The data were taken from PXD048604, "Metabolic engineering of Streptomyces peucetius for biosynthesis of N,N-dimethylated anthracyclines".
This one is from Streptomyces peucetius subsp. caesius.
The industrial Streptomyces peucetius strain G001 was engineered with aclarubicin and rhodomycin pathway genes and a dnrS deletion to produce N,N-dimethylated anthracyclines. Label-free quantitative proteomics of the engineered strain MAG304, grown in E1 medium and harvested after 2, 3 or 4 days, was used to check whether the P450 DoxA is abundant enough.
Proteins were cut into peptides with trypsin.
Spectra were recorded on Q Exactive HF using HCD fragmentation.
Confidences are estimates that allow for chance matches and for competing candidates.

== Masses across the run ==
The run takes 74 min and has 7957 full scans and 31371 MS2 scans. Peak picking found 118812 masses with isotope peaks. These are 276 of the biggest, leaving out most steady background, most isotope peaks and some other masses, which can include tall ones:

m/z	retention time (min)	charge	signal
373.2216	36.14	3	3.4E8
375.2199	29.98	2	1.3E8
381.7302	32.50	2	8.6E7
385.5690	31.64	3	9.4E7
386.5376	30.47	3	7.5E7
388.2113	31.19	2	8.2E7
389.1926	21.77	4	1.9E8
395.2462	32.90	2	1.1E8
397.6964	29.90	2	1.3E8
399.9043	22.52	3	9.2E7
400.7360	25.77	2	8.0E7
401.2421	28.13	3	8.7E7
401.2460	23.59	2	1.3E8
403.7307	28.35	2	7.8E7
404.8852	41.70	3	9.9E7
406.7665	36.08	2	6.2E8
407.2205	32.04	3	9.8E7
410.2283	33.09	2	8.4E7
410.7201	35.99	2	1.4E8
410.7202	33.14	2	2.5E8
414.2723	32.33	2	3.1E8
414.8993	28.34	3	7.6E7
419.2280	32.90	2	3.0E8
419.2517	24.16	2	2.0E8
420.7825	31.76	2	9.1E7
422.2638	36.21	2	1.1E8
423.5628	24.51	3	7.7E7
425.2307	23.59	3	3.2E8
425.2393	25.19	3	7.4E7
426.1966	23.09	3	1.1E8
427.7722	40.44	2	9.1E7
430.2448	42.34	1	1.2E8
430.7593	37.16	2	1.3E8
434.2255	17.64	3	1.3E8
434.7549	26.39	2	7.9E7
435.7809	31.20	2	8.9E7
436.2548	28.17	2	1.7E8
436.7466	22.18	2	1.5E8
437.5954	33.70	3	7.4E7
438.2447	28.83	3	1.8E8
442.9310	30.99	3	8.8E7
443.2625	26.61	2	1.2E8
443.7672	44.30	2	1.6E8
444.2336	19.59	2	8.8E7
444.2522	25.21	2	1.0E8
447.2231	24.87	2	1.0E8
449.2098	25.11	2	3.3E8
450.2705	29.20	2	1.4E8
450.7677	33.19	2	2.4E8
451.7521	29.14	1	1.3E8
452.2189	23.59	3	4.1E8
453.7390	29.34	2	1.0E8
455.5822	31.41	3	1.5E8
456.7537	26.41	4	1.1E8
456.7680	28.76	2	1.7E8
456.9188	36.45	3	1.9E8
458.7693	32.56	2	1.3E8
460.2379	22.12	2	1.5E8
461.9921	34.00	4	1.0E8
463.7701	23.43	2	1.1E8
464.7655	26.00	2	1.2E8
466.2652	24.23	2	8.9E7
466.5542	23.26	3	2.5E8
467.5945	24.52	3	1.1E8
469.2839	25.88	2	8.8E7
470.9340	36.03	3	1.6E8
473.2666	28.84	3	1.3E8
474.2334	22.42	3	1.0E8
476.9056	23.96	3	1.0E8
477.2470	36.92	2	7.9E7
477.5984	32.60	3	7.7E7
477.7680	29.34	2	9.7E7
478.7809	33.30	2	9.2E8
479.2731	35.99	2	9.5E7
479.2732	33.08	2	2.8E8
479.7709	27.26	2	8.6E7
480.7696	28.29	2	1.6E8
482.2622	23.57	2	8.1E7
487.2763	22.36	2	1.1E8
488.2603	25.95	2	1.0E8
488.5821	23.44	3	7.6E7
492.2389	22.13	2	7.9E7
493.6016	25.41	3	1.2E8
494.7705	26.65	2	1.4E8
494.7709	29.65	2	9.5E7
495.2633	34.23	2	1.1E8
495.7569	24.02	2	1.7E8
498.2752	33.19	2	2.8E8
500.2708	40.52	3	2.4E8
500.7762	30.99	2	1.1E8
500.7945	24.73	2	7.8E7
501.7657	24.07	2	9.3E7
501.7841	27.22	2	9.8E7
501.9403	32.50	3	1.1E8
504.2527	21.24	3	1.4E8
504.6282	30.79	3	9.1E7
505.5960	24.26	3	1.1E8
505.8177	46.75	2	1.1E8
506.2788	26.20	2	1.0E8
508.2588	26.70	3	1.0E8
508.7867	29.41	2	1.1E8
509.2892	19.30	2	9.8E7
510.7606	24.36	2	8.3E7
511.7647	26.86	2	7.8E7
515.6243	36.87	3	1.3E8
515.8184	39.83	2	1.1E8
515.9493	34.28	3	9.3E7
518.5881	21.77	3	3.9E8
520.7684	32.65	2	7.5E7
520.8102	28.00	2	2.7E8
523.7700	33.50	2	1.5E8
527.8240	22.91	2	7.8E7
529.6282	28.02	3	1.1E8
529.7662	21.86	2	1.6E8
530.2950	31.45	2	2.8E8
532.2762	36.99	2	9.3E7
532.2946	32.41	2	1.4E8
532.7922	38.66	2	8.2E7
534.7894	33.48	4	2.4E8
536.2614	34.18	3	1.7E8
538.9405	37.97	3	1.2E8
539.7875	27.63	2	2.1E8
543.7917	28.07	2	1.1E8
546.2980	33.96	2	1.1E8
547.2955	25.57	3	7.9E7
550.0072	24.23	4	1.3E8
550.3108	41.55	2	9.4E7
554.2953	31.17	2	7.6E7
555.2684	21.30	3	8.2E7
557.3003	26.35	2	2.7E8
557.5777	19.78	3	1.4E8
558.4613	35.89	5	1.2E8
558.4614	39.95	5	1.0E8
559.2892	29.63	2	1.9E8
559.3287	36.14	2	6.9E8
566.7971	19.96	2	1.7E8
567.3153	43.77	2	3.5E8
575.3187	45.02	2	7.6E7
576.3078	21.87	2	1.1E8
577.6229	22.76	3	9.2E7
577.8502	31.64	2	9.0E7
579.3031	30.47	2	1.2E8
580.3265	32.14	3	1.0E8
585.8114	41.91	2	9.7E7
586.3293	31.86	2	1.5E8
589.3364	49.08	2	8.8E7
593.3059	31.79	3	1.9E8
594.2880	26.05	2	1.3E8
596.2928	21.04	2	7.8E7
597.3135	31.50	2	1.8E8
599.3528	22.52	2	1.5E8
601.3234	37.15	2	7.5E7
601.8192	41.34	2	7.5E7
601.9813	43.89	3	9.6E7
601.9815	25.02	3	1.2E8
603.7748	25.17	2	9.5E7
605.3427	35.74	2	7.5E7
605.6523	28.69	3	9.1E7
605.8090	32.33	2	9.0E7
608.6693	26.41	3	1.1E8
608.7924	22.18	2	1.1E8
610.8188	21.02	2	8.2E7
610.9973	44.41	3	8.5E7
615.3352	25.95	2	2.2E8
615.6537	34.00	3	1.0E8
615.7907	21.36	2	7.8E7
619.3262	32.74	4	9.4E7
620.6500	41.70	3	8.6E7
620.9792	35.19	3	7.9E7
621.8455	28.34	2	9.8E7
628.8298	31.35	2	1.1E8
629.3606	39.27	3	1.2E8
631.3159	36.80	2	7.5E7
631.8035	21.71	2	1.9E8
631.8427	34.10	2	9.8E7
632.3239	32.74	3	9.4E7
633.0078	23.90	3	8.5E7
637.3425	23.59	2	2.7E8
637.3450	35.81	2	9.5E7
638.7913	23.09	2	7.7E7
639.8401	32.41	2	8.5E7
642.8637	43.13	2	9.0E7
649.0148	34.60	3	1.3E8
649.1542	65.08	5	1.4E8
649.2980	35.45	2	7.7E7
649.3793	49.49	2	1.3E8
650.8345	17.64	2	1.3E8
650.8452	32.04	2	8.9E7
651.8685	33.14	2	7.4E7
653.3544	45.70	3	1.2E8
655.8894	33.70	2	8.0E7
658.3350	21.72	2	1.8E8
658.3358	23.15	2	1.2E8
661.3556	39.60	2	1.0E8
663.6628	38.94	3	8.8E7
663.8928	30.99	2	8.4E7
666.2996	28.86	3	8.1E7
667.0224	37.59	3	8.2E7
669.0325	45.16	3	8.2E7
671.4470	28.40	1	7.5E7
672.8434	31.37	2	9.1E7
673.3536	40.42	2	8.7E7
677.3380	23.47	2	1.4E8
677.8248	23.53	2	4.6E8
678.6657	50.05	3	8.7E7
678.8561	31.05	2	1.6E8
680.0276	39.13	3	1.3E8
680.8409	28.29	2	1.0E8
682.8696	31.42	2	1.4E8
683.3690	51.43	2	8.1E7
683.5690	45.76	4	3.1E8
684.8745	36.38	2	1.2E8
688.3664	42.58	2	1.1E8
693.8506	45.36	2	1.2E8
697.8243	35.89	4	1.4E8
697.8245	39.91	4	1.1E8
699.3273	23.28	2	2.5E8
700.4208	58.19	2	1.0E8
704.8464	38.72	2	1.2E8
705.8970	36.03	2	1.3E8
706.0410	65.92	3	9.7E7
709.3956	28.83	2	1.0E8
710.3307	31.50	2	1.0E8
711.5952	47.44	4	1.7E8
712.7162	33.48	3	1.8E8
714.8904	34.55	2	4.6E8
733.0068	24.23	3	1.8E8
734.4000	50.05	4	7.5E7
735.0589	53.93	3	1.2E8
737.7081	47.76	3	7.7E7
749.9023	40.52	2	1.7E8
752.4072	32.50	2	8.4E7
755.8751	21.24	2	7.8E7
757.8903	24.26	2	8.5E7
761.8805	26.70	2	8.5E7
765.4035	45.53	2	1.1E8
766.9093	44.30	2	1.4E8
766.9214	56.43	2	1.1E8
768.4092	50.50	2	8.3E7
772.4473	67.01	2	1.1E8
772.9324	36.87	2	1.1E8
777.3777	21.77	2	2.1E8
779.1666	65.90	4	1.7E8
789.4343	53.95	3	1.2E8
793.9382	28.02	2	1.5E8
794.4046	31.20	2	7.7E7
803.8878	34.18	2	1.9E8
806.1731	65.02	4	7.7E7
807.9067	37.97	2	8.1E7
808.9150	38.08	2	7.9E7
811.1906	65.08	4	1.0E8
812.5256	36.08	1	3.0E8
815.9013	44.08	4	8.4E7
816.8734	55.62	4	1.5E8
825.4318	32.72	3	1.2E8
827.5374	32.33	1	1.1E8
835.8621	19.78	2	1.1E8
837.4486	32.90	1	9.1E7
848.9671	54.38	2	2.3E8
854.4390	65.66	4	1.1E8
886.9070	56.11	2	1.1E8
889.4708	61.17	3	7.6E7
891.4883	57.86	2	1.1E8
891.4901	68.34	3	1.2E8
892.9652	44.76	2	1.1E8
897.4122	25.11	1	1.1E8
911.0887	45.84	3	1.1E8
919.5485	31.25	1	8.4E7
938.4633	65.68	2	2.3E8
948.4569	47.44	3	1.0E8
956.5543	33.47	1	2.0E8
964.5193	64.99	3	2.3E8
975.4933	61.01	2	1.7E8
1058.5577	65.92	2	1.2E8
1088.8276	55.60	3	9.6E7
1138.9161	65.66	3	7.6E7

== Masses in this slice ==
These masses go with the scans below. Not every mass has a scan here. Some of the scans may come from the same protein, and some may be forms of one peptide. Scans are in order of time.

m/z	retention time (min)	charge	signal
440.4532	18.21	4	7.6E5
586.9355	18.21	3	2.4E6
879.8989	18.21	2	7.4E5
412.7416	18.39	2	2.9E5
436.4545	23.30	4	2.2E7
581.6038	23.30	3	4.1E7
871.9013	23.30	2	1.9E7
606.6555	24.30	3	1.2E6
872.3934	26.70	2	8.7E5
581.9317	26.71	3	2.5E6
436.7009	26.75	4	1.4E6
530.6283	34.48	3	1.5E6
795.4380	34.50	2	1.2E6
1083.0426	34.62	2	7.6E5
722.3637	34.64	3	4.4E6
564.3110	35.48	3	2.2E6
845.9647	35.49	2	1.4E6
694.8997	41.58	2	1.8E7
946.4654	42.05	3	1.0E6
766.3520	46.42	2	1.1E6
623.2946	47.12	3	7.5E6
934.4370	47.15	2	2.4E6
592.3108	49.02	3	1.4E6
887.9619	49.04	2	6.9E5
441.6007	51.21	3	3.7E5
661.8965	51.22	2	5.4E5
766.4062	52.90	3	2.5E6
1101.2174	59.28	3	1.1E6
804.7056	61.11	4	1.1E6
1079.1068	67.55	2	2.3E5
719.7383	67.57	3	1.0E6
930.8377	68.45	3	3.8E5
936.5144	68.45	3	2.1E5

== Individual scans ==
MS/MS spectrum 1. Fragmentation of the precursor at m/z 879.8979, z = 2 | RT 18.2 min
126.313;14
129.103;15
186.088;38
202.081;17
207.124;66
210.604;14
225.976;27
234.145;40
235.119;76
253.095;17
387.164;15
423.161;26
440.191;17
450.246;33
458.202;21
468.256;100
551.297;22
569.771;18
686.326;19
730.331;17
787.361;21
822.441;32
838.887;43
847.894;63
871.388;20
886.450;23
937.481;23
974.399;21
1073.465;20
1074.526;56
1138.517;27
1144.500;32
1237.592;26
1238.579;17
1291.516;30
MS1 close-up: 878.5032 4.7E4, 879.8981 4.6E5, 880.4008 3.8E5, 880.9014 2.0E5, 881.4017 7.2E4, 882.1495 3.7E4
Assigned peaks:
234.145 → y2
468.256 → y4
686.326 → y6
886.450 → y8
1138.517 → y10
569.771 → y10 2+
730.331 → y13 2+
787.361 → y14 2+
186.088 → b2
387.164 → b4
458.202 → b5
974.399 → b9
1073.465 → b10
1144.500 → b11
1291.516 → b12
129.103 → y1-H2O
450.246 → y4-H2O
551.297 → y5-CH4SO
1237.592 → y11-CH4SO
440.191 → b5-H2O
847.894 → precursor-CH4SO 2+
871.388 → precursor-NH3 2+
202.081 → internal-NS
207.124 → internal-PH-CO
235.119 → internal-PH
253.095 → internal-HD
Likeliest peptide: NANSAYHDTVAM(+15.99)PHSK (99%)

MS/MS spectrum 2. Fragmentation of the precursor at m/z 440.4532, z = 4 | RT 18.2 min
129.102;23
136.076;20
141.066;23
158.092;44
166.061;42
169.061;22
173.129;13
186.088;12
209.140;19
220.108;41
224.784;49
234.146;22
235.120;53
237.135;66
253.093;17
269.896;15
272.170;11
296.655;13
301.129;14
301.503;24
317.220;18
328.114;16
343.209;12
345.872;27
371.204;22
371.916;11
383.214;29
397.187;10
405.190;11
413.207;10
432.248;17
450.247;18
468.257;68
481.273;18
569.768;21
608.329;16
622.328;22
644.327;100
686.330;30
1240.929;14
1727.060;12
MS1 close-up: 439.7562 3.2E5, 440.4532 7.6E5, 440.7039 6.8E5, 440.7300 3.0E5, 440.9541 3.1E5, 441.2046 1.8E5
Same neutral mass as scan 1, in a different charge state and at about the same time. Shared peaks include scan 1's b2, y2, y4, y6 and y10 2+.
Assigned peaks:
234.146 → y2
371.204 → y3
468.257 → y4
686.330 → y6
569.768 → y10 2+
186.088 → b2
129.102 → y1-H2O
450.247 → y4-H2O
622.328 → y6-CH4SO
169.061 → b2-NH3
158.092 → a2
136.076 → immonium Y
Likeliest peptide: NANSAYHDTVAM(+15.99)PHSK (90%)

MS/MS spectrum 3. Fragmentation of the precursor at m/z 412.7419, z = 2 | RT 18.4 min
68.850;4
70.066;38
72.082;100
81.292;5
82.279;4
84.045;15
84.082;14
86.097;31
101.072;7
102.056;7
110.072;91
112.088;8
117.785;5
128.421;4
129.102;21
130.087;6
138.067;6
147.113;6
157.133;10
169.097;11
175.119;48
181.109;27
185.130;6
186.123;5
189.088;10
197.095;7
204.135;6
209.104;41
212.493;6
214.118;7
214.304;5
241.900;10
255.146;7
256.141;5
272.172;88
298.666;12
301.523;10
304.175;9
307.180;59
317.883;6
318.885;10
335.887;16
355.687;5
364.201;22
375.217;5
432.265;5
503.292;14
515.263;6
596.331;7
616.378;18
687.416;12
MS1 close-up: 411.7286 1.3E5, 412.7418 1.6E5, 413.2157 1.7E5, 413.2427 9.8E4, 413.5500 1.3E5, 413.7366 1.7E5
Assigned peaks:
175.119 → y1
432.265 → y4
503.292 → y5
616.378 → y6
687.416 → y7
209.104 → b2
304.175 → b3-H2O
375.217 → b4-H2O
181.109 → a2
157.133 → internal-AI-CO
185.130 → internal-AI
72.082 → immonium V
86.097 → immonium L/I
110.072 → immonium H
112.088 → immonium R-NH3
Likeliest peptide: HAIAVSAR (99%)

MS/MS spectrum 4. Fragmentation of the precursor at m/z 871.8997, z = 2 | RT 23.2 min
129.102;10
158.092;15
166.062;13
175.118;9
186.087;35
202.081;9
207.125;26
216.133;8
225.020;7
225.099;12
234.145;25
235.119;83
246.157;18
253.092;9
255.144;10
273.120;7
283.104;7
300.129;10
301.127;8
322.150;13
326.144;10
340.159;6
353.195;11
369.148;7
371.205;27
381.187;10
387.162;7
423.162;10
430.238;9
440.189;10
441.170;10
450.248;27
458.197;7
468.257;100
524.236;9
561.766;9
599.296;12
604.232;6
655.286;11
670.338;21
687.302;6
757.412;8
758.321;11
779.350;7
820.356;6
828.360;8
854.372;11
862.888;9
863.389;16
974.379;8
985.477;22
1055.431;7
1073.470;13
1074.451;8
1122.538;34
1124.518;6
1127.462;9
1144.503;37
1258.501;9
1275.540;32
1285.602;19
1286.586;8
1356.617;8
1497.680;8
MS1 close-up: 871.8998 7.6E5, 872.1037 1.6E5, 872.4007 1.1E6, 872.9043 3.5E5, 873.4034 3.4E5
Compared with scan 1, this peptide measures about 16.00 Da lighter. The peaks in common include scan 1's b2, b4, b5, b10, b11, y2 and y4. Moved by the same mass, divided by the ion's charge: scan 1's b12 to 1275.540, y6 to 670.338, y10 to 1122.538, y10 2+ to 561.766.
Assigned peaks:
234.145 → y2
371.205 → y3
468.257 → y4
599.296 → y5
670.338 → y6
985.477 → y9
1122.538 → y10
561.766 → y10 2+
1285.602 → y11
186.087 → b2
300.129 → b3
387.162 → b4
458.197 → b5
758.321 → b7
1073.470 → b10
1144.503 → b11
1275.540 → b12
129.102 → y1-H2O
216.133 → y2-H2O
353.195 → y3-H2O
450.248 → y4-H2O
283.104 → b3-NH3
369.148 → b4-H2O
440.189 → b5-H2O
441.170 → b5-NH3
604.232 → b6-NH3
1258.501 → b12-NH3
158.092 → a2
862.888 → precursor-H2O 2+
863.389 → precursor-NH3 2+
202.081 → internal-NS
207.125 → internal-PH-CO
225.099 → internal-HS
235.119 → internal-PH
253.092 → internal-HD
273.120 → internal-ANS
301.127 → internal-YH
322.150 → internal-PHS
Likeliest peptide: NANSAYHDTVAMPHSK (99%)

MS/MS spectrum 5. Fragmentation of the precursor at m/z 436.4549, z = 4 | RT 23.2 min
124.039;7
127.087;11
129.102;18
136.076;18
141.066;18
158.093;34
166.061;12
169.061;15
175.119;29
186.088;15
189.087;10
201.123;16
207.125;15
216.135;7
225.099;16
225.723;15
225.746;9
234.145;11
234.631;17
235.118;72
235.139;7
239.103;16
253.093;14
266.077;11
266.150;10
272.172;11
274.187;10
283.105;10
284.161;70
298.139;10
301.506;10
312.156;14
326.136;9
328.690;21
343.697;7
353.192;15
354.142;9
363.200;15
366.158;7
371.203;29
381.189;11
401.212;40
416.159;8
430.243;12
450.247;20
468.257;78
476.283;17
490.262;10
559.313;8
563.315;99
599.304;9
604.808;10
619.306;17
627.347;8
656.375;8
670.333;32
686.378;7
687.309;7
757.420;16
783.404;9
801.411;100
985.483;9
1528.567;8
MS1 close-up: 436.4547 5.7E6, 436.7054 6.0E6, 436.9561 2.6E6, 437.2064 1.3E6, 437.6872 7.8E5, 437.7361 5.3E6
The same neutral mass as scan 4, at another charge and at about the same time. Recurring here: scan 4's b2, y2, y3, y4, y5, y6 and y9.
Assigned peaks:
234.145 → y2
371.203 → y3
468.257 → y4
234.631 → y4 2+
599.304 → y5
670.333 → y6
985.483 → y9
186.088 → b2
129.102 → y1-H2O
216.135 → y2-H2O
353.192 → y3-H2O
450.247 → y4-H2O
169.061 → b2-NH3
283.105 → b3-NH3
158.093 → a2
354.142 → internal-HDT
366.158 → internal-MPH
416.159 → internal-YHD
136.076 → immonium Y
Likeliest peptide: NANSAYHDTVAMPHSK (90%)

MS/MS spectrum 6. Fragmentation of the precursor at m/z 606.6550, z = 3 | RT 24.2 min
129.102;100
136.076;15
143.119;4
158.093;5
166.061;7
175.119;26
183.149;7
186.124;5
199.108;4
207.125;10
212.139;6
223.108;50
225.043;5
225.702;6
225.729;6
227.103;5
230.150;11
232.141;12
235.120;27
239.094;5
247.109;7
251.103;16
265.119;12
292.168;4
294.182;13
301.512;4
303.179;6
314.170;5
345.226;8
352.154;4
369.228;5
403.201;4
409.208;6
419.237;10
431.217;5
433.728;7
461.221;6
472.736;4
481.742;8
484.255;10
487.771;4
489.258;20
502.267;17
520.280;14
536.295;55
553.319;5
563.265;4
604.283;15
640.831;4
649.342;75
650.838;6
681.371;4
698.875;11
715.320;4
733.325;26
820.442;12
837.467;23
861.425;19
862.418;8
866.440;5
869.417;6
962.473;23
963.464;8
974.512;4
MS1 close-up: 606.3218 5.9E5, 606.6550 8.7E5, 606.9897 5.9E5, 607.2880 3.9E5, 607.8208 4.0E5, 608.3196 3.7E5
Assigned peaks: no assignments
Likeliest peptide: no confident match

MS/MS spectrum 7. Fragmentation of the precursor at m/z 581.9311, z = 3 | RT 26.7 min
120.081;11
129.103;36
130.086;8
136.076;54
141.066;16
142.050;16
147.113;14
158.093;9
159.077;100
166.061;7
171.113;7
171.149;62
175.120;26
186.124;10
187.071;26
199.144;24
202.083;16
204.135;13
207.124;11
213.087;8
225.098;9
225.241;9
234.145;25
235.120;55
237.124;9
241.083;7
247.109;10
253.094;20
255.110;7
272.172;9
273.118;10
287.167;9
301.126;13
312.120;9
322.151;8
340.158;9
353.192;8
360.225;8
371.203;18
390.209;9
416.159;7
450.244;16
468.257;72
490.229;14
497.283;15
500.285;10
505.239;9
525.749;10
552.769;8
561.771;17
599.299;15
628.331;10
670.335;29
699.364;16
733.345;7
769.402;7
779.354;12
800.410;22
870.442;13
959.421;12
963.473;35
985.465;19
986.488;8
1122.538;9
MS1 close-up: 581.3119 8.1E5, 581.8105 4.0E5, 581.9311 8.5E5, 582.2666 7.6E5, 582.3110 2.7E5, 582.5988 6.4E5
Relative to scan 5, the neutral mass is about 0.98 Da heavier. Recurring here: scan 5's y2, y3, y4, y5, y6 and y9. Moved by the same mass: that scan's b2 to 187.071.
Assigned peaks:
147.113 → y1
234.145 → y2
371.203 → y3
468.257 → y4
599.299 → y5
670.335 → y6
769.402 → y7
870.442 → y8
985.465 → y9
1122.538 → y10
561.771 → y10 2+
779.354 → y14 2+
187.071 → b2
129.103 → y1-H2O
130.086 → y1-NH3
353.192 → y3-H2O
450.244 → y4-H2O
552.769 → y10-H2O 2+
159.077 → a2
273.118 → a3
171.113 → internal-VA
202.083 → internal-NS
207.124 → internal-PH-CO
225.098 → internal-HS
235.120 → internal-PH
253.094 → internal-HD
322.151 → internal-PHS
416.159 → internal-YHD
136.076 → immonium Y
Likeliest peptide: N(+0.98)ANSAYHDTVAMPHSK (95%)

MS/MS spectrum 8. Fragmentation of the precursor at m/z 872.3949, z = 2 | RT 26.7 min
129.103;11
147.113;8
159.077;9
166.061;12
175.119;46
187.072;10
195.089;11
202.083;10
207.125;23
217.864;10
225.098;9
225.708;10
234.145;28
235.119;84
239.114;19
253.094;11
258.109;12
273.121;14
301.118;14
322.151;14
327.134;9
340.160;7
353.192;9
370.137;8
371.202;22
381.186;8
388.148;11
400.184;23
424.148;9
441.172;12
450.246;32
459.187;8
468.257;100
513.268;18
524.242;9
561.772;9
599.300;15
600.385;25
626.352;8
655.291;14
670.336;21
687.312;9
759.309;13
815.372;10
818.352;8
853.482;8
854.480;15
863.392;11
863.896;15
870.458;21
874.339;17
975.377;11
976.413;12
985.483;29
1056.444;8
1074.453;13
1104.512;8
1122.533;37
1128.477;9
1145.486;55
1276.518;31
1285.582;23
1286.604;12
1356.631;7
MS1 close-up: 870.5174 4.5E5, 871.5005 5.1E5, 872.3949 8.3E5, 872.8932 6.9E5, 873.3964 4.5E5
Same neutral mass as scan 7, in a different charge state and at about the same time. Recurring here: scan 7's y3, y4, y5, y6, y8, y9, y10 and y10 2+.
Assigned peaks:
147.113 → y1
234.145 → y2
371.202 → y3
468.257 → y4
599.300 → y5
670.336 → y6
870.458 → y8
985.483 → y9
1122.533 → y10
561.772 → y10 2+
1285.582 → y11
1356.631 → y12
187.072 → b2
301.118 → b3
388.148 → b4
459.187 → b5
759.309 → b7
874.339 → b8
975.377 → b9
1074.453 → b10
1145.486 → b11
1276.518 → b12
129.103 → y1-H2O
353.192 → y3-H2O
450.246 → y4-H2O
1104.512 → y10-H2O
370.137 → b4-H2O
441.172 → b5-H2O
1056.444 → b10-H2O
1128.477 → b11-NH3
159.077 → a2
273.121 → a3
863.392 → precursor-H2O 2+
202.083 → internal-NS
207.125 → internal-PH-CO
225.098 → internal-HS
235.119 → internal-PH
253.094 → internal-HD
322.151 → internal-PHS
863.896 → precursor-H2O 2+ 13C
Likeliest peptide: N(+0.98)ANSAYHDTVAMPHSK (95%)

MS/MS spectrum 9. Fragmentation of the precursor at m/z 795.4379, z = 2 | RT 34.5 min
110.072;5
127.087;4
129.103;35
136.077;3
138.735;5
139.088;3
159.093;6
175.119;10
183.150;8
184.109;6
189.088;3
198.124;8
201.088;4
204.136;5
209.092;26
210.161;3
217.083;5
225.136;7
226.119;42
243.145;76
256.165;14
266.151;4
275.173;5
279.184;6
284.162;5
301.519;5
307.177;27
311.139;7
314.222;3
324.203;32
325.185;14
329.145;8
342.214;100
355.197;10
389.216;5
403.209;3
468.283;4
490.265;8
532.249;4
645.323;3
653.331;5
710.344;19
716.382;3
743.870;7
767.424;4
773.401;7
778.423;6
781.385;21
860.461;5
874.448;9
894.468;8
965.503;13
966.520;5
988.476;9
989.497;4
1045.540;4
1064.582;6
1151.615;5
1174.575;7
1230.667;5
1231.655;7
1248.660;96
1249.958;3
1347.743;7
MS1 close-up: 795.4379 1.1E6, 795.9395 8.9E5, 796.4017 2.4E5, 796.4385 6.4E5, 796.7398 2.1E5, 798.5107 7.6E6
Assigned peaks:
204.136 → y2
275.173 → y3
389.216 → y4
490.265 → y5
653.331 → y6
710.344 → y7
781.385 → y8
894.468 → y9
965.503 → y10
1064.582 → y11
1151.615 → y12
1248.660 → y13
1347.743 → y14
243.145 → b2
342.214 → b3
129.103 → y1-H2O
1230.667 → y13-H2O
1231.655 → y13-NH3
225.136 → b2-H2O
226.119 → b2-NH3
324.203 → b3-H2O
325.185 → b3-NH3
314.222 → a3
256.165 → internal-AIA
266.151 → internal-VPS-H2O
284.162 → internal-VPS
355.197 → internal-PSVA
468.283 → internal-PSVAI
136.077 → immonium Y
Likeliest peptide: NKVPSVAIAGYTNAGK (99%)

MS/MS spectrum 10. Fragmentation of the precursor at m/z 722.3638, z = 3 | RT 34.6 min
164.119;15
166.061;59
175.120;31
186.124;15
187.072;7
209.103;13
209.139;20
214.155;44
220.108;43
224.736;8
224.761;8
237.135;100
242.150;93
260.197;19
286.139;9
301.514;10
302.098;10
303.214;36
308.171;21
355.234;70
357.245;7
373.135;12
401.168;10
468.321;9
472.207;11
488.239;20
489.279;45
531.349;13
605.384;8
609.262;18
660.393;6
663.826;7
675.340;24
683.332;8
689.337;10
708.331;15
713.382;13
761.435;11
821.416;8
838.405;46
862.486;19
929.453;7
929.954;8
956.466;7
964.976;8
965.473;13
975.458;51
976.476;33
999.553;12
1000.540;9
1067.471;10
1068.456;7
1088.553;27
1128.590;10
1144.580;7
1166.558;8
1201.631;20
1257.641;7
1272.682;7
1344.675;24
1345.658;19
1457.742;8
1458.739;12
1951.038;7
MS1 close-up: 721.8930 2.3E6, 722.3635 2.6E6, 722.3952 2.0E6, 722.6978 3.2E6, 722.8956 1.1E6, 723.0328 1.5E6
Assigned peaks:
260.197 → y2
531.349 → y5
660.393 → y6
761.435 → y7
862.486 → y8
999.553 → y9
1128.590 → y10
1257.641 → y11
1344.675 → y12
1457.742 → y13
929.453 → y17 2+
964.976 → y18 2+
689.337 → y19 3+
237.135 → b2
308.171 → b3
609.262 → b6
708.331 → b7
821.416 → b8
663.826 → y12-H2O 2+
956.466 → y18-NH3 2+
209.139 → a2
286.139 → internal-GEV
302.098 → internal-DGE
373.135 → internal-ADGE
401.168 → internal-DGEV
929.954 → y17 2+ 13C
965.473 → y18 2+ 13C
1458.739 → y13 13C
Likeliest peptide: VHADGEVISEEHTTEGTLLK (99%)

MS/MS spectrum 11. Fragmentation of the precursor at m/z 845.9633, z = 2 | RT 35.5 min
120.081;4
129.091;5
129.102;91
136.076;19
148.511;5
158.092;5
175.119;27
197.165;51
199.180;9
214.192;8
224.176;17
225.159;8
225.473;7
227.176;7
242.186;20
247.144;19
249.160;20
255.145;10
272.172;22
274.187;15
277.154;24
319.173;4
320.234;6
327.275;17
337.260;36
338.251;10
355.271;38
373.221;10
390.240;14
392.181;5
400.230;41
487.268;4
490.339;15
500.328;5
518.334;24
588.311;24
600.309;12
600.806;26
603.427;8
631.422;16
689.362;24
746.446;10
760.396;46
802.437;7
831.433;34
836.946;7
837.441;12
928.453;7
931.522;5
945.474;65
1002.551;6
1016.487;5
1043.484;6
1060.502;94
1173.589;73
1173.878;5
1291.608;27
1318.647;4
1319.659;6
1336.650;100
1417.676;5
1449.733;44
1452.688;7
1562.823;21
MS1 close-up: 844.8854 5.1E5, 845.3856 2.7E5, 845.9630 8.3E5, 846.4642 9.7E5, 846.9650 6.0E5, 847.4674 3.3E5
Assigned peaks:
175.119 → y1
272.172 → y2
373.221 → y3
588.311 → y5
689.362 → y6
760.396 → y7
831.433 → y8
945.474 → y9
1060.502 → y10
1173.589 → y11
1336.650 → y12
1449.733 → y13
1562.823 → y14
242.186 → b2
355.271 → b3
518.334 → b4
631.422 → b5
746.446 → b6
931.522 → b8
158.092 → y1-NH3
255.145 → y2-NH3
928.453 → y9-NH3
1043.484 → y10-NH3
1318.647 → y12-H2O
224.176 → b2-H2O
225.159 → b2-NH3
337.260 → b3-H2O
500.328 → b4-H2O
214.192 → a2
327.275 → a3
490.339 → a4
603.427 → a5
837.441 → precursor-NH3 2+
199.180 → internal-LI-CO
227.176 → internal-LI
249.160 → internal-IY-CO
277.154 → internal-IY
390.240 → internal-LIY
392.181 → internal-YLD
136.076 → immonium Y
1319.659 → y12-H2O 13C
Likeliest peptide: KLIYLDNAATSQTPR (99%)

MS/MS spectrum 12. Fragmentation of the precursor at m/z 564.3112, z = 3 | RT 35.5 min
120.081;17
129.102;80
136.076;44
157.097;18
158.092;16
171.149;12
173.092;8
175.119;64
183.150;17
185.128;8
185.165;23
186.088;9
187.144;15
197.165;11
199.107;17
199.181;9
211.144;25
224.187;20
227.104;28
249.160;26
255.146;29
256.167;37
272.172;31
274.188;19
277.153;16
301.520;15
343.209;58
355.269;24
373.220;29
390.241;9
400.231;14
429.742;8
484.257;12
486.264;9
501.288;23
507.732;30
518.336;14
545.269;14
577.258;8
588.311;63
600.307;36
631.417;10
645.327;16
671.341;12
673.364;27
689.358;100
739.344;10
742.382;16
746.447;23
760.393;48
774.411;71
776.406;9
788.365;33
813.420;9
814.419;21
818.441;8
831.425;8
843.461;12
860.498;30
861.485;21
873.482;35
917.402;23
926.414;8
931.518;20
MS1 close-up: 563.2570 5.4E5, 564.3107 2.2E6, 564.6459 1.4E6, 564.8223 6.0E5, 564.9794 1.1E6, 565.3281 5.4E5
Same neutral mass as scan 11, at another charge and at about the same time. The peaks in common include that scan's b8, y1, y2, y3, y5, y6, y7 and y8.
Assigned peaks:
175.119 → y1
272.172 → y2
373.220 → y3
501.288 → y4
588.311 → y5
689.358 → y6
760.393 → y7
831.425 → y8
355.269 → b3
518.336 → b4
631.417 → b5
746.447 → b6
860.498 → b7
931.518 → b8
158.092 → y1-NH3
255.146 → y2-NH3
484.257 → y4-NH3
671.341 → y6-H2O
742.382 → y7-H2O
813.420 → y8-H2O
814.419 → y8-NH3
843.461 → b7-NH3
173.092 → internal-AT
186.088 → internal-NA
199.107 → internal-TP
249.160 → internal-IY-CO
277.153 → internal-IY
390.241 → internal-LIY
136.076 → immonium Y
Likeliest peptide: KLIYLDNAATSQTPR (99%)
Probably co-isolated: GVVVTGDLAAAR (2+, m/z 564.82): b2 157.097, b3 256.167, y7 673.364, y8 774.411, y9 873.482

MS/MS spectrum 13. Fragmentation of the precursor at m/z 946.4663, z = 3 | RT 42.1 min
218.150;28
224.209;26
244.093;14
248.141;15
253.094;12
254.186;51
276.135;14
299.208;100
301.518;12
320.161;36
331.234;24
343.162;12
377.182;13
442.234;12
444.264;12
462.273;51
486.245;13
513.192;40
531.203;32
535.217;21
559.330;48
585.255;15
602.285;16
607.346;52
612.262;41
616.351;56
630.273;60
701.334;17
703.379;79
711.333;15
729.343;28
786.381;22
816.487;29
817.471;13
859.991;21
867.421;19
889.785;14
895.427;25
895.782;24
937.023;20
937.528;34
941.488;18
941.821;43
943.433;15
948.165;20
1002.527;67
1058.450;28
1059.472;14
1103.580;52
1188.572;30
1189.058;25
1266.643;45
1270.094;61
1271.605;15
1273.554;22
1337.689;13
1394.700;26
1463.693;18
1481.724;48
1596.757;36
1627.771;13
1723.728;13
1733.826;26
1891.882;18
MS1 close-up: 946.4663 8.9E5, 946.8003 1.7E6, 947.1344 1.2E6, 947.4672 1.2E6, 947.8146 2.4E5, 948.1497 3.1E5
Assigned peaks: no assignments
Likeliest peptide: no confident match

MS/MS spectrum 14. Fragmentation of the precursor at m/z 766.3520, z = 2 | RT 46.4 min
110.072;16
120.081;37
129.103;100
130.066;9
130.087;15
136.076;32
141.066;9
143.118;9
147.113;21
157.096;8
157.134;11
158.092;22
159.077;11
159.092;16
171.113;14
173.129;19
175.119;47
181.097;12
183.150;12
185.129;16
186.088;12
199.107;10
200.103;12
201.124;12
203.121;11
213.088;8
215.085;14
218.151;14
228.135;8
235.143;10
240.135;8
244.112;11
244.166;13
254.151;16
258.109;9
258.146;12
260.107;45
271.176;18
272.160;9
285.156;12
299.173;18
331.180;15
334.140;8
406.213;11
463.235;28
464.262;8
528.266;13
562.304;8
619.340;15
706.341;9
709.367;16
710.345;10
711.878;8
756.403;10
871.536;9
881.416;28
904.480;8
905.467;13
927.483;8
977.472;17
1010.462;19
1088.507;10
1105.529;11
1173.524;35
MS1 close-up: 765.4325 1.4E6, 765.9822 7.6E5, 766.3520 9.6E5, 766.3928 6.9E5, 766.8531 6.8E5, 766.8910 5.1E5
Assigned peaks:
147.113 → y1
218.151 → y2
406.213 → y4
463.235 → y5
562.304 → y6
709.367 → y7
881.416 → y9
1010.462 → y10
1173.524 → y11
260.107 → b3
129.103 → y1-H2O
130.087 → y1-NH3
201.124 → y2-NH3
331.180 → y3-H2O
120.081 → immonium F
136.076 → immonium Y
Likeliest peptide: AGMVYEGDFVGGMAK (99%)

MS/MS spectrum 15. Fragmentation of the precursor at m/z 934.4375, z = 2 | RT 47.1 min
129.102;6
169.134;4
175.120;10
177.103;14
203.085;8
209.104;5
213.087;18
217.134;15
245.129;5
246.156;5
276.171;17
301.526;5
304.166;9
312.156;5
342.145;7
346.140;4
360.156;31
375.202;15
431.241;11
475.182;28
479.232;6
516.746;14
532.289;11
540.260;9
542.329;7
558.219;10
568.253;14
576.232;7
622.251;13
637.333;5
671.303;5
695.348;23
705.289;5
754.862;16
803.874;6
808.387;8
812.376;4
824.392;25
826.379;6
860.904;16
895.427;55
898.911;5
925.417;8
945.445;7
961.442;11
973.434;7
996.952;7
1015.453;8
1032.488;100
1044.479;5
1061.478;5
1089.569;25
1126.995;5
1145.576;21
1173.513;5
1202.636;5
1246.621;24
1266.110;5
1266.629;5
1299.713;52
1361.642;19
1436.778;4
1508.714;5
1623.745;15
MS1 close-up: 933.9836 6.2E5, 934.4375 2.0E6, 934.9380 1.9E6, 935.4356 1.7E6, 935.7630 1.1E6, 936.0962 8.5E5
Assigned peaks:
246.156 → y2
431.241 → y4
532.289 → y5
695.348 → y6
824.392 → y7
895.427 → y8
1032.488 → y9
516.746 → y9 2+
1145.576 → y10
1246.621 → y11
1361.642 → y12
1508.714 → y13
754.862 → y13 2+
1623.745 → y14
812.376 → y14 2+
860.904 → y15 2+
245.129 → b2
360.156 → b3
622.251 → b5
973.434 → b8
1044.479 → b9
1173.513 → b10
1015.453 → y9-NH3
342.145 → b3-H2O
705.289 → b6-H2O
217.134 → a2
945.445 → a8
209.104 → internal-HA
213.087 → internal-PD
475.182 → internal-PDFD
576.232 → internal-PDFDT
Likeliest peptide: FPDFDTIHAEYTGQRA (99%)

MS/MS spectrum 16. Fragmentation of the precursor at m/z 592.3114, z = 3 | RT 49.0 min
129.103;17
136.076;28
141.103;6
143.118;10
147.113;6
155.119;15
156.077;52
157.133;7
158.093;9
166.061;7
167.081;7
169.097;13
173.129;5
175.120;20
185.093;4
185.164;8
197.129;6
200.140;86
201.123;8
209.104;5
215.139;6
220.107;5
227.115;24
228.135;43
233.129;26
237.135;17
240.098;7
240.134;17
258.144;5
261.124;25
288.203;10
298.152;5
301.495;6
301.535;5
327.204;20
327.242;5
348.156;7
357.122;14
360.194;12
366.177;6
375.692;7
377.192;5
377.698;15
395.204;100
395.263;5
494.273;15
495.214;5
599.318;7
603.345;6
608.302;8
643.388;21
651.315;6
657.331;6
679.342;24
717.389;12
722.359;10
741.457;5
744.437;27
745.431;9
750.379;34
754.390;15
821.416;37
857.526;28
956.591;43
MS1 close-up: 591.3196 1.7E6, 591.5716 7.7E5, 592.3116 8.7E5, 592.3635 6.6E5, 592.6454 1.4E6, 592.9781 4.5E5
Assigned peaks:
156.077 → y1
227.115 → y2
298.152 → y3
395.204 → y4
494.273 → y5
657.331 → y6
754.390 → y7
377.698 → y7 2+
237.135 → b2
366.177 → b3
495.214 → b4
608.302 → b5
679.342 → b6
750.379 → b7
375.692 → b7 2+
821.416 → b8
209.104 → y2-H2O
377.192 → y4-H2O
240.134 → internal-PAA
327.204 → internal-LAAA
348.156 → internal-SPY
360.194 → internal-PYV
599.318 → internal-PYVPAA
136.076 → immonium Y
Likeliest peptide: VHEELAAALSPYVPAAH (99%)

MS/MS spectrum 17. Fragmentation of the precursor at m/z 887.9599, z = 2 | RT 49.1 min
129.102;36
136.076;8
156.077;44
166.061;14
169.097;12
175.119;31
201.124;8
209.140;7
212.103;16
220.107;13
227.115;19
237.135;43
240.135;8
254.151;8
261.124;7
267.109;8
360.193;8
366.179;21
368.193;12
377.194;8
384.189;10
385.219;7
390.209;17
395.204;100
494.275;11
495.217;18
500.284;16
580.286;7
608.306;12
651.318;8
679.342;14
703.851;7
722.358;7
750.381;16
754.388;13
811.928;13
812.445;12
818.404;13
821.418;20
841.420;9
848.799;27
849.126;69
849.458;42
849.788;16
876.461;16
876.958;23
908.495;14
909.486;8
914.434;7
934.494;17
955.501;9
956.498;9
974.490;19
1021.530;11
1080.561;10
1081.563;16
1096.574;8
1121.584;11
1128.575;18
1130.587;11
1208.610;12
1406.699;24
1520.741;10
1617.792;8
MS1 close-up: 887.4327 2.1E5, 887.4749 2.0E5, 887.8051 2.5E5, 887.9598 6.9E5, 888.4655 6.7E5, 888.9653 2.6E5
Same neutral mass as scan 16, at another charge and at about the same time. The peaks in common include scan 16's b6, b7, b8, y1, y2, y4, y5 and y7.
Assigned peaks:
156.077 → y1
227.115 → y2
395.204 → y4
494.275 → y5
754.388 → y7
841.420 → y8
1096.574 → y11
237.135 → b2
366.179 → b3
495.217 → b4
608.306 → b5
679.342 → b6
750.381 → b7
821.418 → b8
934.494 → b9
1021.530 → b10
377.194 → y4-H2O
209.140 → a2
240.135 → internal-PAA
360.193 → internal-PYV
136.076 → immonium Y
Likeliest peptide: VHEELAAALSPYVPAAH (99%)

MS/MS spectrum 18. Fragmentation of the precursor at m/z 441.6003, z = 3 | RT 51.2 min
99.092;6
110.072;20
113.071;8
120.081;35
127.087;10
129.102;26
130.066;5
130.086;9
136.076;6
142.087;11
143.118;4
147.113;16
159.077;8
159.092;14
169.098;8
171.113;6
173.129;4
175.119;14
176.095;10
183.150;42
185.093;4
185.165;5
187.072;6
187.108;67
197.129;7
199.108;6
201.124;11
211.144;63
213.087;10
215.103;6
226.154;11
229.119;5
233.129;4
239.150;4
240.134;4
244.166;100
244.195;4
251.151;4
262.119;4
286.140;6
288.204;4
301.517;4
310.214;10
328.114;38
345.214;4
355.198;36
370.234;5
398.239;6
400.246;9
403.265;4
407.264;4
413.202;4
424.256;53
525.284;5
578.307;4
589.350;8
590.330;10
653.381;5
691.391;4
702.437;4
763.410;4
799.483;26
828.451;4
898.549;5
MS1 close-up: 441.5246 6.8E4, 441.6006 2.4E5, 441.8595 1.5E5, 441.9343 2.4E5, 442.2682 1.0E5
Assigned peaks:
147.113 → y1
403.265 → y3
589.350 → y4
702.437 → y5
799.483 → y6
400.246 → y6 2+
898.549 → y7
370.234 → y9 3+
215.103 → b2
129.102 → y1-H2O
130.086 → y1-NH3
187.108 → a2
159.092 → immonium W
Likeliest peptide: DVPLVPLWQKK (99%)

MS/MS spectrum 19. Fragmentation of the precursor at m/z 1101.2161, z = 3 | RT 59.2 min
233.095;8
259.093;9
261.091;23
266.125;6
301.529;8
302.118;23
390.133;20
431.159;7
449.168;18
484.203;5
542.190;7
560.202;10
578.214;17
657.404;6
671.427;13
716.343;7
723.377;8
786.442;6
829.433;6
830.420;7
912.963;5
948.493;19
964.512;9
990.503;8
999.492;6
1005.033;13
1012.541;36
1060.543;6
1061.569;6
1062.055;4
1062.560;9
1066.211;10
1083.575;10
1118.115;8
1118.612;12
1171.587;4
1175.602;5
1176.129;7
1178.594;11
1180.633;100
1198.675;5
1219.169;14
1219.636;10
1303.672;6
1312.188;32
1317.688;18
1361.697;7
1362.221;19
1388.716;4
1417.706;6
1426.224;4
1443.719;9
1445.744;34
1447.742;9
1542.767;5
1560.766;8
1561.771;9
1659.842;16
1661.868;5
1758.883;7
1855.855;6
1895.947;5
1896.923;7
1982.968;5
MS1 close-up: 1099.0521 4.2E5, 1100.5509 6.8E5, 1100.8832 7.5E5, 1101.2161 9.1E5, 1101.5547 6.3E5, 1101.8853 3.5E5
Assigned peaks:
657.404 → y6
786.442 → y7
1012.541 → y9
1083.575 → y10
1180.633 → y11
1317.688 → y12
1388.716 → y13
1445.744 → y14
723.377 → y14 2+
1560.766 → y15
1659.842 → y16
830.420 → y16 2+
1758.883 → y17
1895.947 → y18
948.493 → y18 2+
1005.033 → y19 2+
1061.569 → y20 2+
1118.115 → y21 2+
1542.767 → y15-H2O
259.093 → internal-EE
266.125 → internal-GAH
484.203 → internal-PEEQ
1118.612 → y21 2+ 13C
1561.771 → y15 13C
Likeliest peptide: STM(+15.99)EEVGDSDLILHVVDGAHPAPEEQLAAVR (90%)

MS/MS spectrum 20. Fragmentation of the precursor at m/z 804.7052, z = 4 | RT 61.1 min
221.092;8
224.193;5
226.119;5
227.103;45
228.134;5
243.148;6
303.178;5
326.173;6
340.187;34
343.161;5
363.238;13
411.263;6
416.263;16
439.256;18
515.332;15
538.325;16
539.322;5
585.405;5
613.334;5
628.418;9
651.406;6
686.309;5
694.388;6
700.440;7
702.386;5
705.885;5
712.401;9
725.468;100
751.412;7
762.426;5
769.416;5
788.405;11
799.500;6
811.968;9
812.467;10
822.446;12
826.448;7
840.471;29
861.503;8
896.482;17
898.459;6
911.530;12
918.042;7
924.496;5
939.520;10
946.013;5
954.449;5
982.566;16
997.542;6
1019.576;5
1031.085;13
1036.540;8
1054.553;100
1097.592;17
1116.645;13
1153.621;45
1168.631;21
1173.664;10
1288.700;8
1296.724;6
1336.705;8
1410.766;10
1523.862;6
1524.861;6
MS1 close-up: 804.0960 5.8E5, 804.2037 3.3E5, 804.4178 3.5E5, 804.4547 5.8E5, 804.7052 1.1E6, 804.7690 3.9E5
Assigned peaks:
303.178 → y2
416.263 → y3
515.332 → y4
628.418 → y5
725.468 → y6
363.238 → y6 2+
911.530 → y8
982.566 → y9
1097.592 → y10
1168.631 → y11
1296.724 → y12
1410.766 → y13
705.885 → y13 2+
1523.862 → y14
762.426 → y14 2+
811.968 → y15 2+
861.503 → y16 2+
918.042 → y17 2+
1031.085 → y19 2+
613.334 → b5
712.401 → b6
769.416 → b7
840.471 → b8
939.520 → b9
1054.553 → b10
1153.621 → b11
694.388 → b6-H2O
751.412 → b7-H2O
822.446 → b8-H2O
1036.540 → b10-H2O
812.467 → a8
227.103 → internal-PE
228.134 → internal-IN
243.148 → internal-NK
326.173 → internal-VPE
340.187 → internal-PEI
343.161 → internal-DVGA
439.256 → internal-VPEI
538.325 → internal-PEIVV
651.406 → internal-PEIVVI
1524.861 → y14 13C
Likeliest peptide: EVIRDVGAVDVPEIVVINKADAADPLVLQR with an M+2 precursor (99%)

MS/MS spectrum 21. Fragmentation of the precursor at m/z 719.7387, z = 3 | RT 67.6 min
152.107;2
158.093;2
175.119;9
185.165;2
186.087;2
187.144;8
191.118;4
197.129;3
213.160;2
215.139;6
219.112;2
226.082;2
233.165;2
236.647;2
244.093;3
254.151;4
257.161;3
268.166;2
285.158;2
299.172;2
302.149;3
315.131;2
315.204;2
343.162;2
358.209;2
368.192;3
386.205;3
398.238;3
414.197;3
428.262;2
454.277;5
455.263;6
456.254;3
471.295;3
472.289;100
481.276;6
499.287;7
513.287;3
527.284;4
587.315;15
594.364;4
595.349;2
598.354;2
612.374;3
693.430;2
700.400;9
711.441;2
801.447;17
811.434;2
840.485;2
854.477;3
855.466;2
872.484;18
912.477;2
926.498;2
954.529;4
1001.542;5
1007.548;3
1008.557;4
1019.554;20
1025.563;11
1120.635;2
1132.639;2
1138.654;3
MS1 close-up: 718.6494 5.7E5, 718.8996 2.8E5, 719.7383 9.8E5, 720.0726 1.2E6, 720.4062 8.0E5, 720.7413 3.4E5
Assigned peaks:
175.119 → y1
472.289 → y4
236.647 → y4 2+
587.315 → y5
700.400 → y6
801.447 → y7
872.484 → y8
1019.554 → y9
1132.639 → y10
215.139 → b2
499.287 → b6
612.374 → b7
711.441 → b8
840.485 → b9
954.529 → b10
1025.563 → b11
1138.654 → b12
158.093 → y1-NH3
257.161 → y2-NH3
358.209 → y3-NH3
454.277 → y4-H2O
455.263 → y4-NH3
285.158 → y5-H2O 2+
854.477 → y8-H2O
855.466 → y8-NH3
1001.542 → y9-H2O
197.129 → b2-H2O
254.151 → b3-H2O
481.276 → b6-H2O
594.364 → b7-H2O
693.430 → b8-H2O
1007.548 → b11-H2O
1120.635 → b12-H2O
187.144 → a2
471.295 → a6
185.165 → internal-VL-CO
186.087 → internal-NA
191.118 → internal-FA-CO
213.160 → internal-VL
219.112 → internal-FA
226.082 → internal-EN-H2O
244.093 → internal-EN
299.172 → internal-NAL
315.131 → internal-ENA
343.162 → internal-VEN
414.197 → internal-VENA
Likeliest peptide: LTGAGVLVENALFATLDPTVR (99%)

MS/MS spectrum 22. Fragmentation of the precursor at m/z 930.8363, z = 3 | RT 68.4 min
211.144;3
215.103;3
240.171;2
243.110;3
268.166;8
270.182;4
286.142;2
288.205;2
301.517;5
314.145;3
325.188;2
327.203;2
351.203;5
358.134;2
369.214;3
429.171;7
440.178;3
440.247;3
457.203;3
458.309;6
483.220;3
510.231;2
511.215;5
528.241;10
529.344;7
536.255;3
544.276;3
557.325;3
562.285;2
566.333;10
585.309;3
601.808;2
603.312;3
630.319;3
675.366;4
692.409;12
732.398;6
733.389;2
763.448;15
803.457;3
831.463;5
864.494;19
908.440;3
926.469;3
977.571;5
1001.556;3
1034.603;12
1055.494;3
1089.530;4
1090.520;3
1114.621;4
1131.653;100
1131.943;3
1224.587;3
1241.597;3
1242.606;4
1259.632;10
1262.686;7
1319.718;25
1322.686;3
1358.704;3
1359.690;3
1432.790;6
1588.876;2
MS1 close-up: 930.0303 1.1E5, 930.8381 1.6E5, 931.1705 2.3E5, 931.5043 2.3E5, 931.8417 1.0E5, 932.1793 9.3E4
Assigned peaks:
288.205 → y2
458.309 → y4
529.344 → y5
692.409 → y6
763.448 → y7
864.494 → y8
977.571 → y9
1034.603 → y10
1131.653 → y11
566.333 → y11 2+
1262.686 → y12
1319.718 → y13
1432.790 → y14
1588.876 → y16
215.103 → b2
286.142 → b3
457.203 → b5
528.241 → b6
926.469 → b10
1089.530 → b11
1259.632 → b13
1358.704 → b14
1114.621 → y11-NH3
557.325 → y11-H2O 2+
440.178 → b5-NH3
510.231 → b6-H2O
511.215 → b6-NH3
908.440 → b10-H2O
1241.597 → b13-H2O
1242.606 → b13-NH3
211.144 → internal-PL
243.110 → internal-AGN
268.166 → internal-PGL
270.182 → internal-LGV
314.145 → internal-AGNA
327.203 → internal-GVLG
358.134 → internal-DAGN
369.214 → internal-APLS
562.285 → internal-PLSTY
603.312 → internal-PGLTAY
Likeliest peptide: VDAGNAPLSTYLGVLGMPGLTAYAGLLR (99%)

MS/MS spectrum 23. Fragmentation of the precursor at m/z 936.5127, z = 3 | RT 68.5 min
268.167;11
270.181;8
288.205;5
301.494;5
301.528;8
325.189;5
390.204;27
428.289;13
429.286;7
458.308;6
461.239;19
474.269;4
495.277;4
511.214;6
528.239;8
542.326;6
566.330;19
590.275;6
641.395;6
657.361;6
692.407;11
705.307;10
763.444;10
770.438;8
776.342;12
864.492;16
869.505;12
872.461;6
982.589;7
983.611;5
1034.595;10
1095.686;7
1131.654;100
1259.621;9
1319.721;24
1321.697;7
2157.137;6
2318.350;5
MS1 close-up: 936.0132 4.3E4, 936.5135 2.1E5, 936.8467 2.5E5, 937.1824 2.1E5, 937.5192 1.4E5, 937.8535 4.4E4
Assigned peaks:
288.205 → y2
458.308 → y4
692.407 → y6
763.444 → y7
864.492 → y8
1034.595 → y10
1131.654 → y11
566.330 → y11 2+
528.239 → b6
1259.621 → b13
511.214 → b6-NH3
268.167 → internal-PGL
270.181 → internal-LGV
Likeliest peptide: VDAGNAPLSTYLGVLGM(+15.99)PGLTAYAGLLR with an M+1 precursor (90%)

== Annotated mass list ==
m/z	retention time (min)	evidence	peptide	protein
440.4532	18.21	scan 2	NANSAYHDTVAM(+15.99)PHSK	-
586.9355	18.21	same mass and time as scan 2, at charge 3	NANSAYHDTVAM(+15.99)PHSK	-
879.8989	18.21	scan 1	NANSAYHDTVAM(+15.99)PHSK	-
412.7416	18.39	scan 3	HAIAVSAR	hflX
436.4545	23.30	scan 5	NANSAYHDTVAMPHSK	-
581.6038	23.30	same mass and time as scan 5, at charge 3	NANSAYHDTVAMPHSK	-
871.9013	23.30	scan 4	NANSAYHDTVAMPHSK	-
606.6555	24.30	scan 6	unlabelled	-
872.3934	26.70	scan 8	N(+0.98)ANSAYHDTVAMPHSK	-
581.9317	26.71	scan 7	N(+0.98)ANSAYHDTVAMPHSK	-
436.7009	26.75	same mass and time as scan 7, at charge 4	N(+0.98)ANSAYHDTVAMPHSK	-
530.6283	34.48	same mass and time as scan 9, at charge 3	NKVPSVAIAGYTNAGK	hflX
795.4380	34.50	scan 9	NKVPSVAIAGYTNAGK	hflX
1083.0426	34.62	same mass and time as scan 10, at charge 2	VHADGEVISEEHTTEGTLLK	hflX
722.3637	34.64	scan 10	VHADGEVISEEHTTEGTLLK	hflX
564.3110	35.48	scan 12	KLIYLDNAATSQTPR	-
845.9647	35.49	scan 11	KLIYLDNAATSQTPR	-
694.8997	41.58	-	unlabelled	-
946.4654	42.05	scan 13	unlabelled	-
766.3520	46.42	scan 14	AGMVYEGDFVGGMAK	-
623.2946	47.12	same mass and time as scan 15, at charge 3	FPDFDTIHAEYTGQRA	-
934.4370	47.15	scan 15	FPDFDTIHAEYTGQRA	-
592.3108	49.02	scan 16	VHEELAAALSPYVPAAH	hflX
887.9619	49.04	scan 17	VHEELAAALSPYVPAAH	hflX
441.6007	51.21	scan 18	DVPLVPLWQKK	-
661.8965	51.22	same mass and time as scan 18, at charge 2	DVPLVPLWQKK	-
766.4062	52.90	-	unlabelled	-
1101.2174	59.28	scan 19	STM(+15.99)EEVGDSDLILHVVDGAHPAPEEQLAAVR	hflX
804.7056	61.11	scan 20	EVIRDVGAVDVPEIVVINKADAADPLVLQR with an M+2 precursor	hflX
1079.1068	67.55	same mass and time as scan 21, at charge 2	LTGAGVLVENALFATLDPTVR	hflX
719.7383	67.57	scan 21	LTGAGVLVENALFATLDPTVR	hflX
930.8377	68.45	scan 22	VDAGNAPLSTYLGVLGMPGLTAYAGLLR	-
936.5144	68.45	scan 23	VDAGNAPLSTYLGVLGM(+15.99)PGLTAYAGLLR with an M+1 precursor	-

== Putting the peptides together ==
- Scans 3, 9, 10, 16, 17, 19, 20 and 21: 7 peptides of GTPase HflX (hflX, A0ABY6ID03). These scans cover residues 272-287, 294-314, 346-406, 413-420, 458-477 and 480-496 of its 496 residues.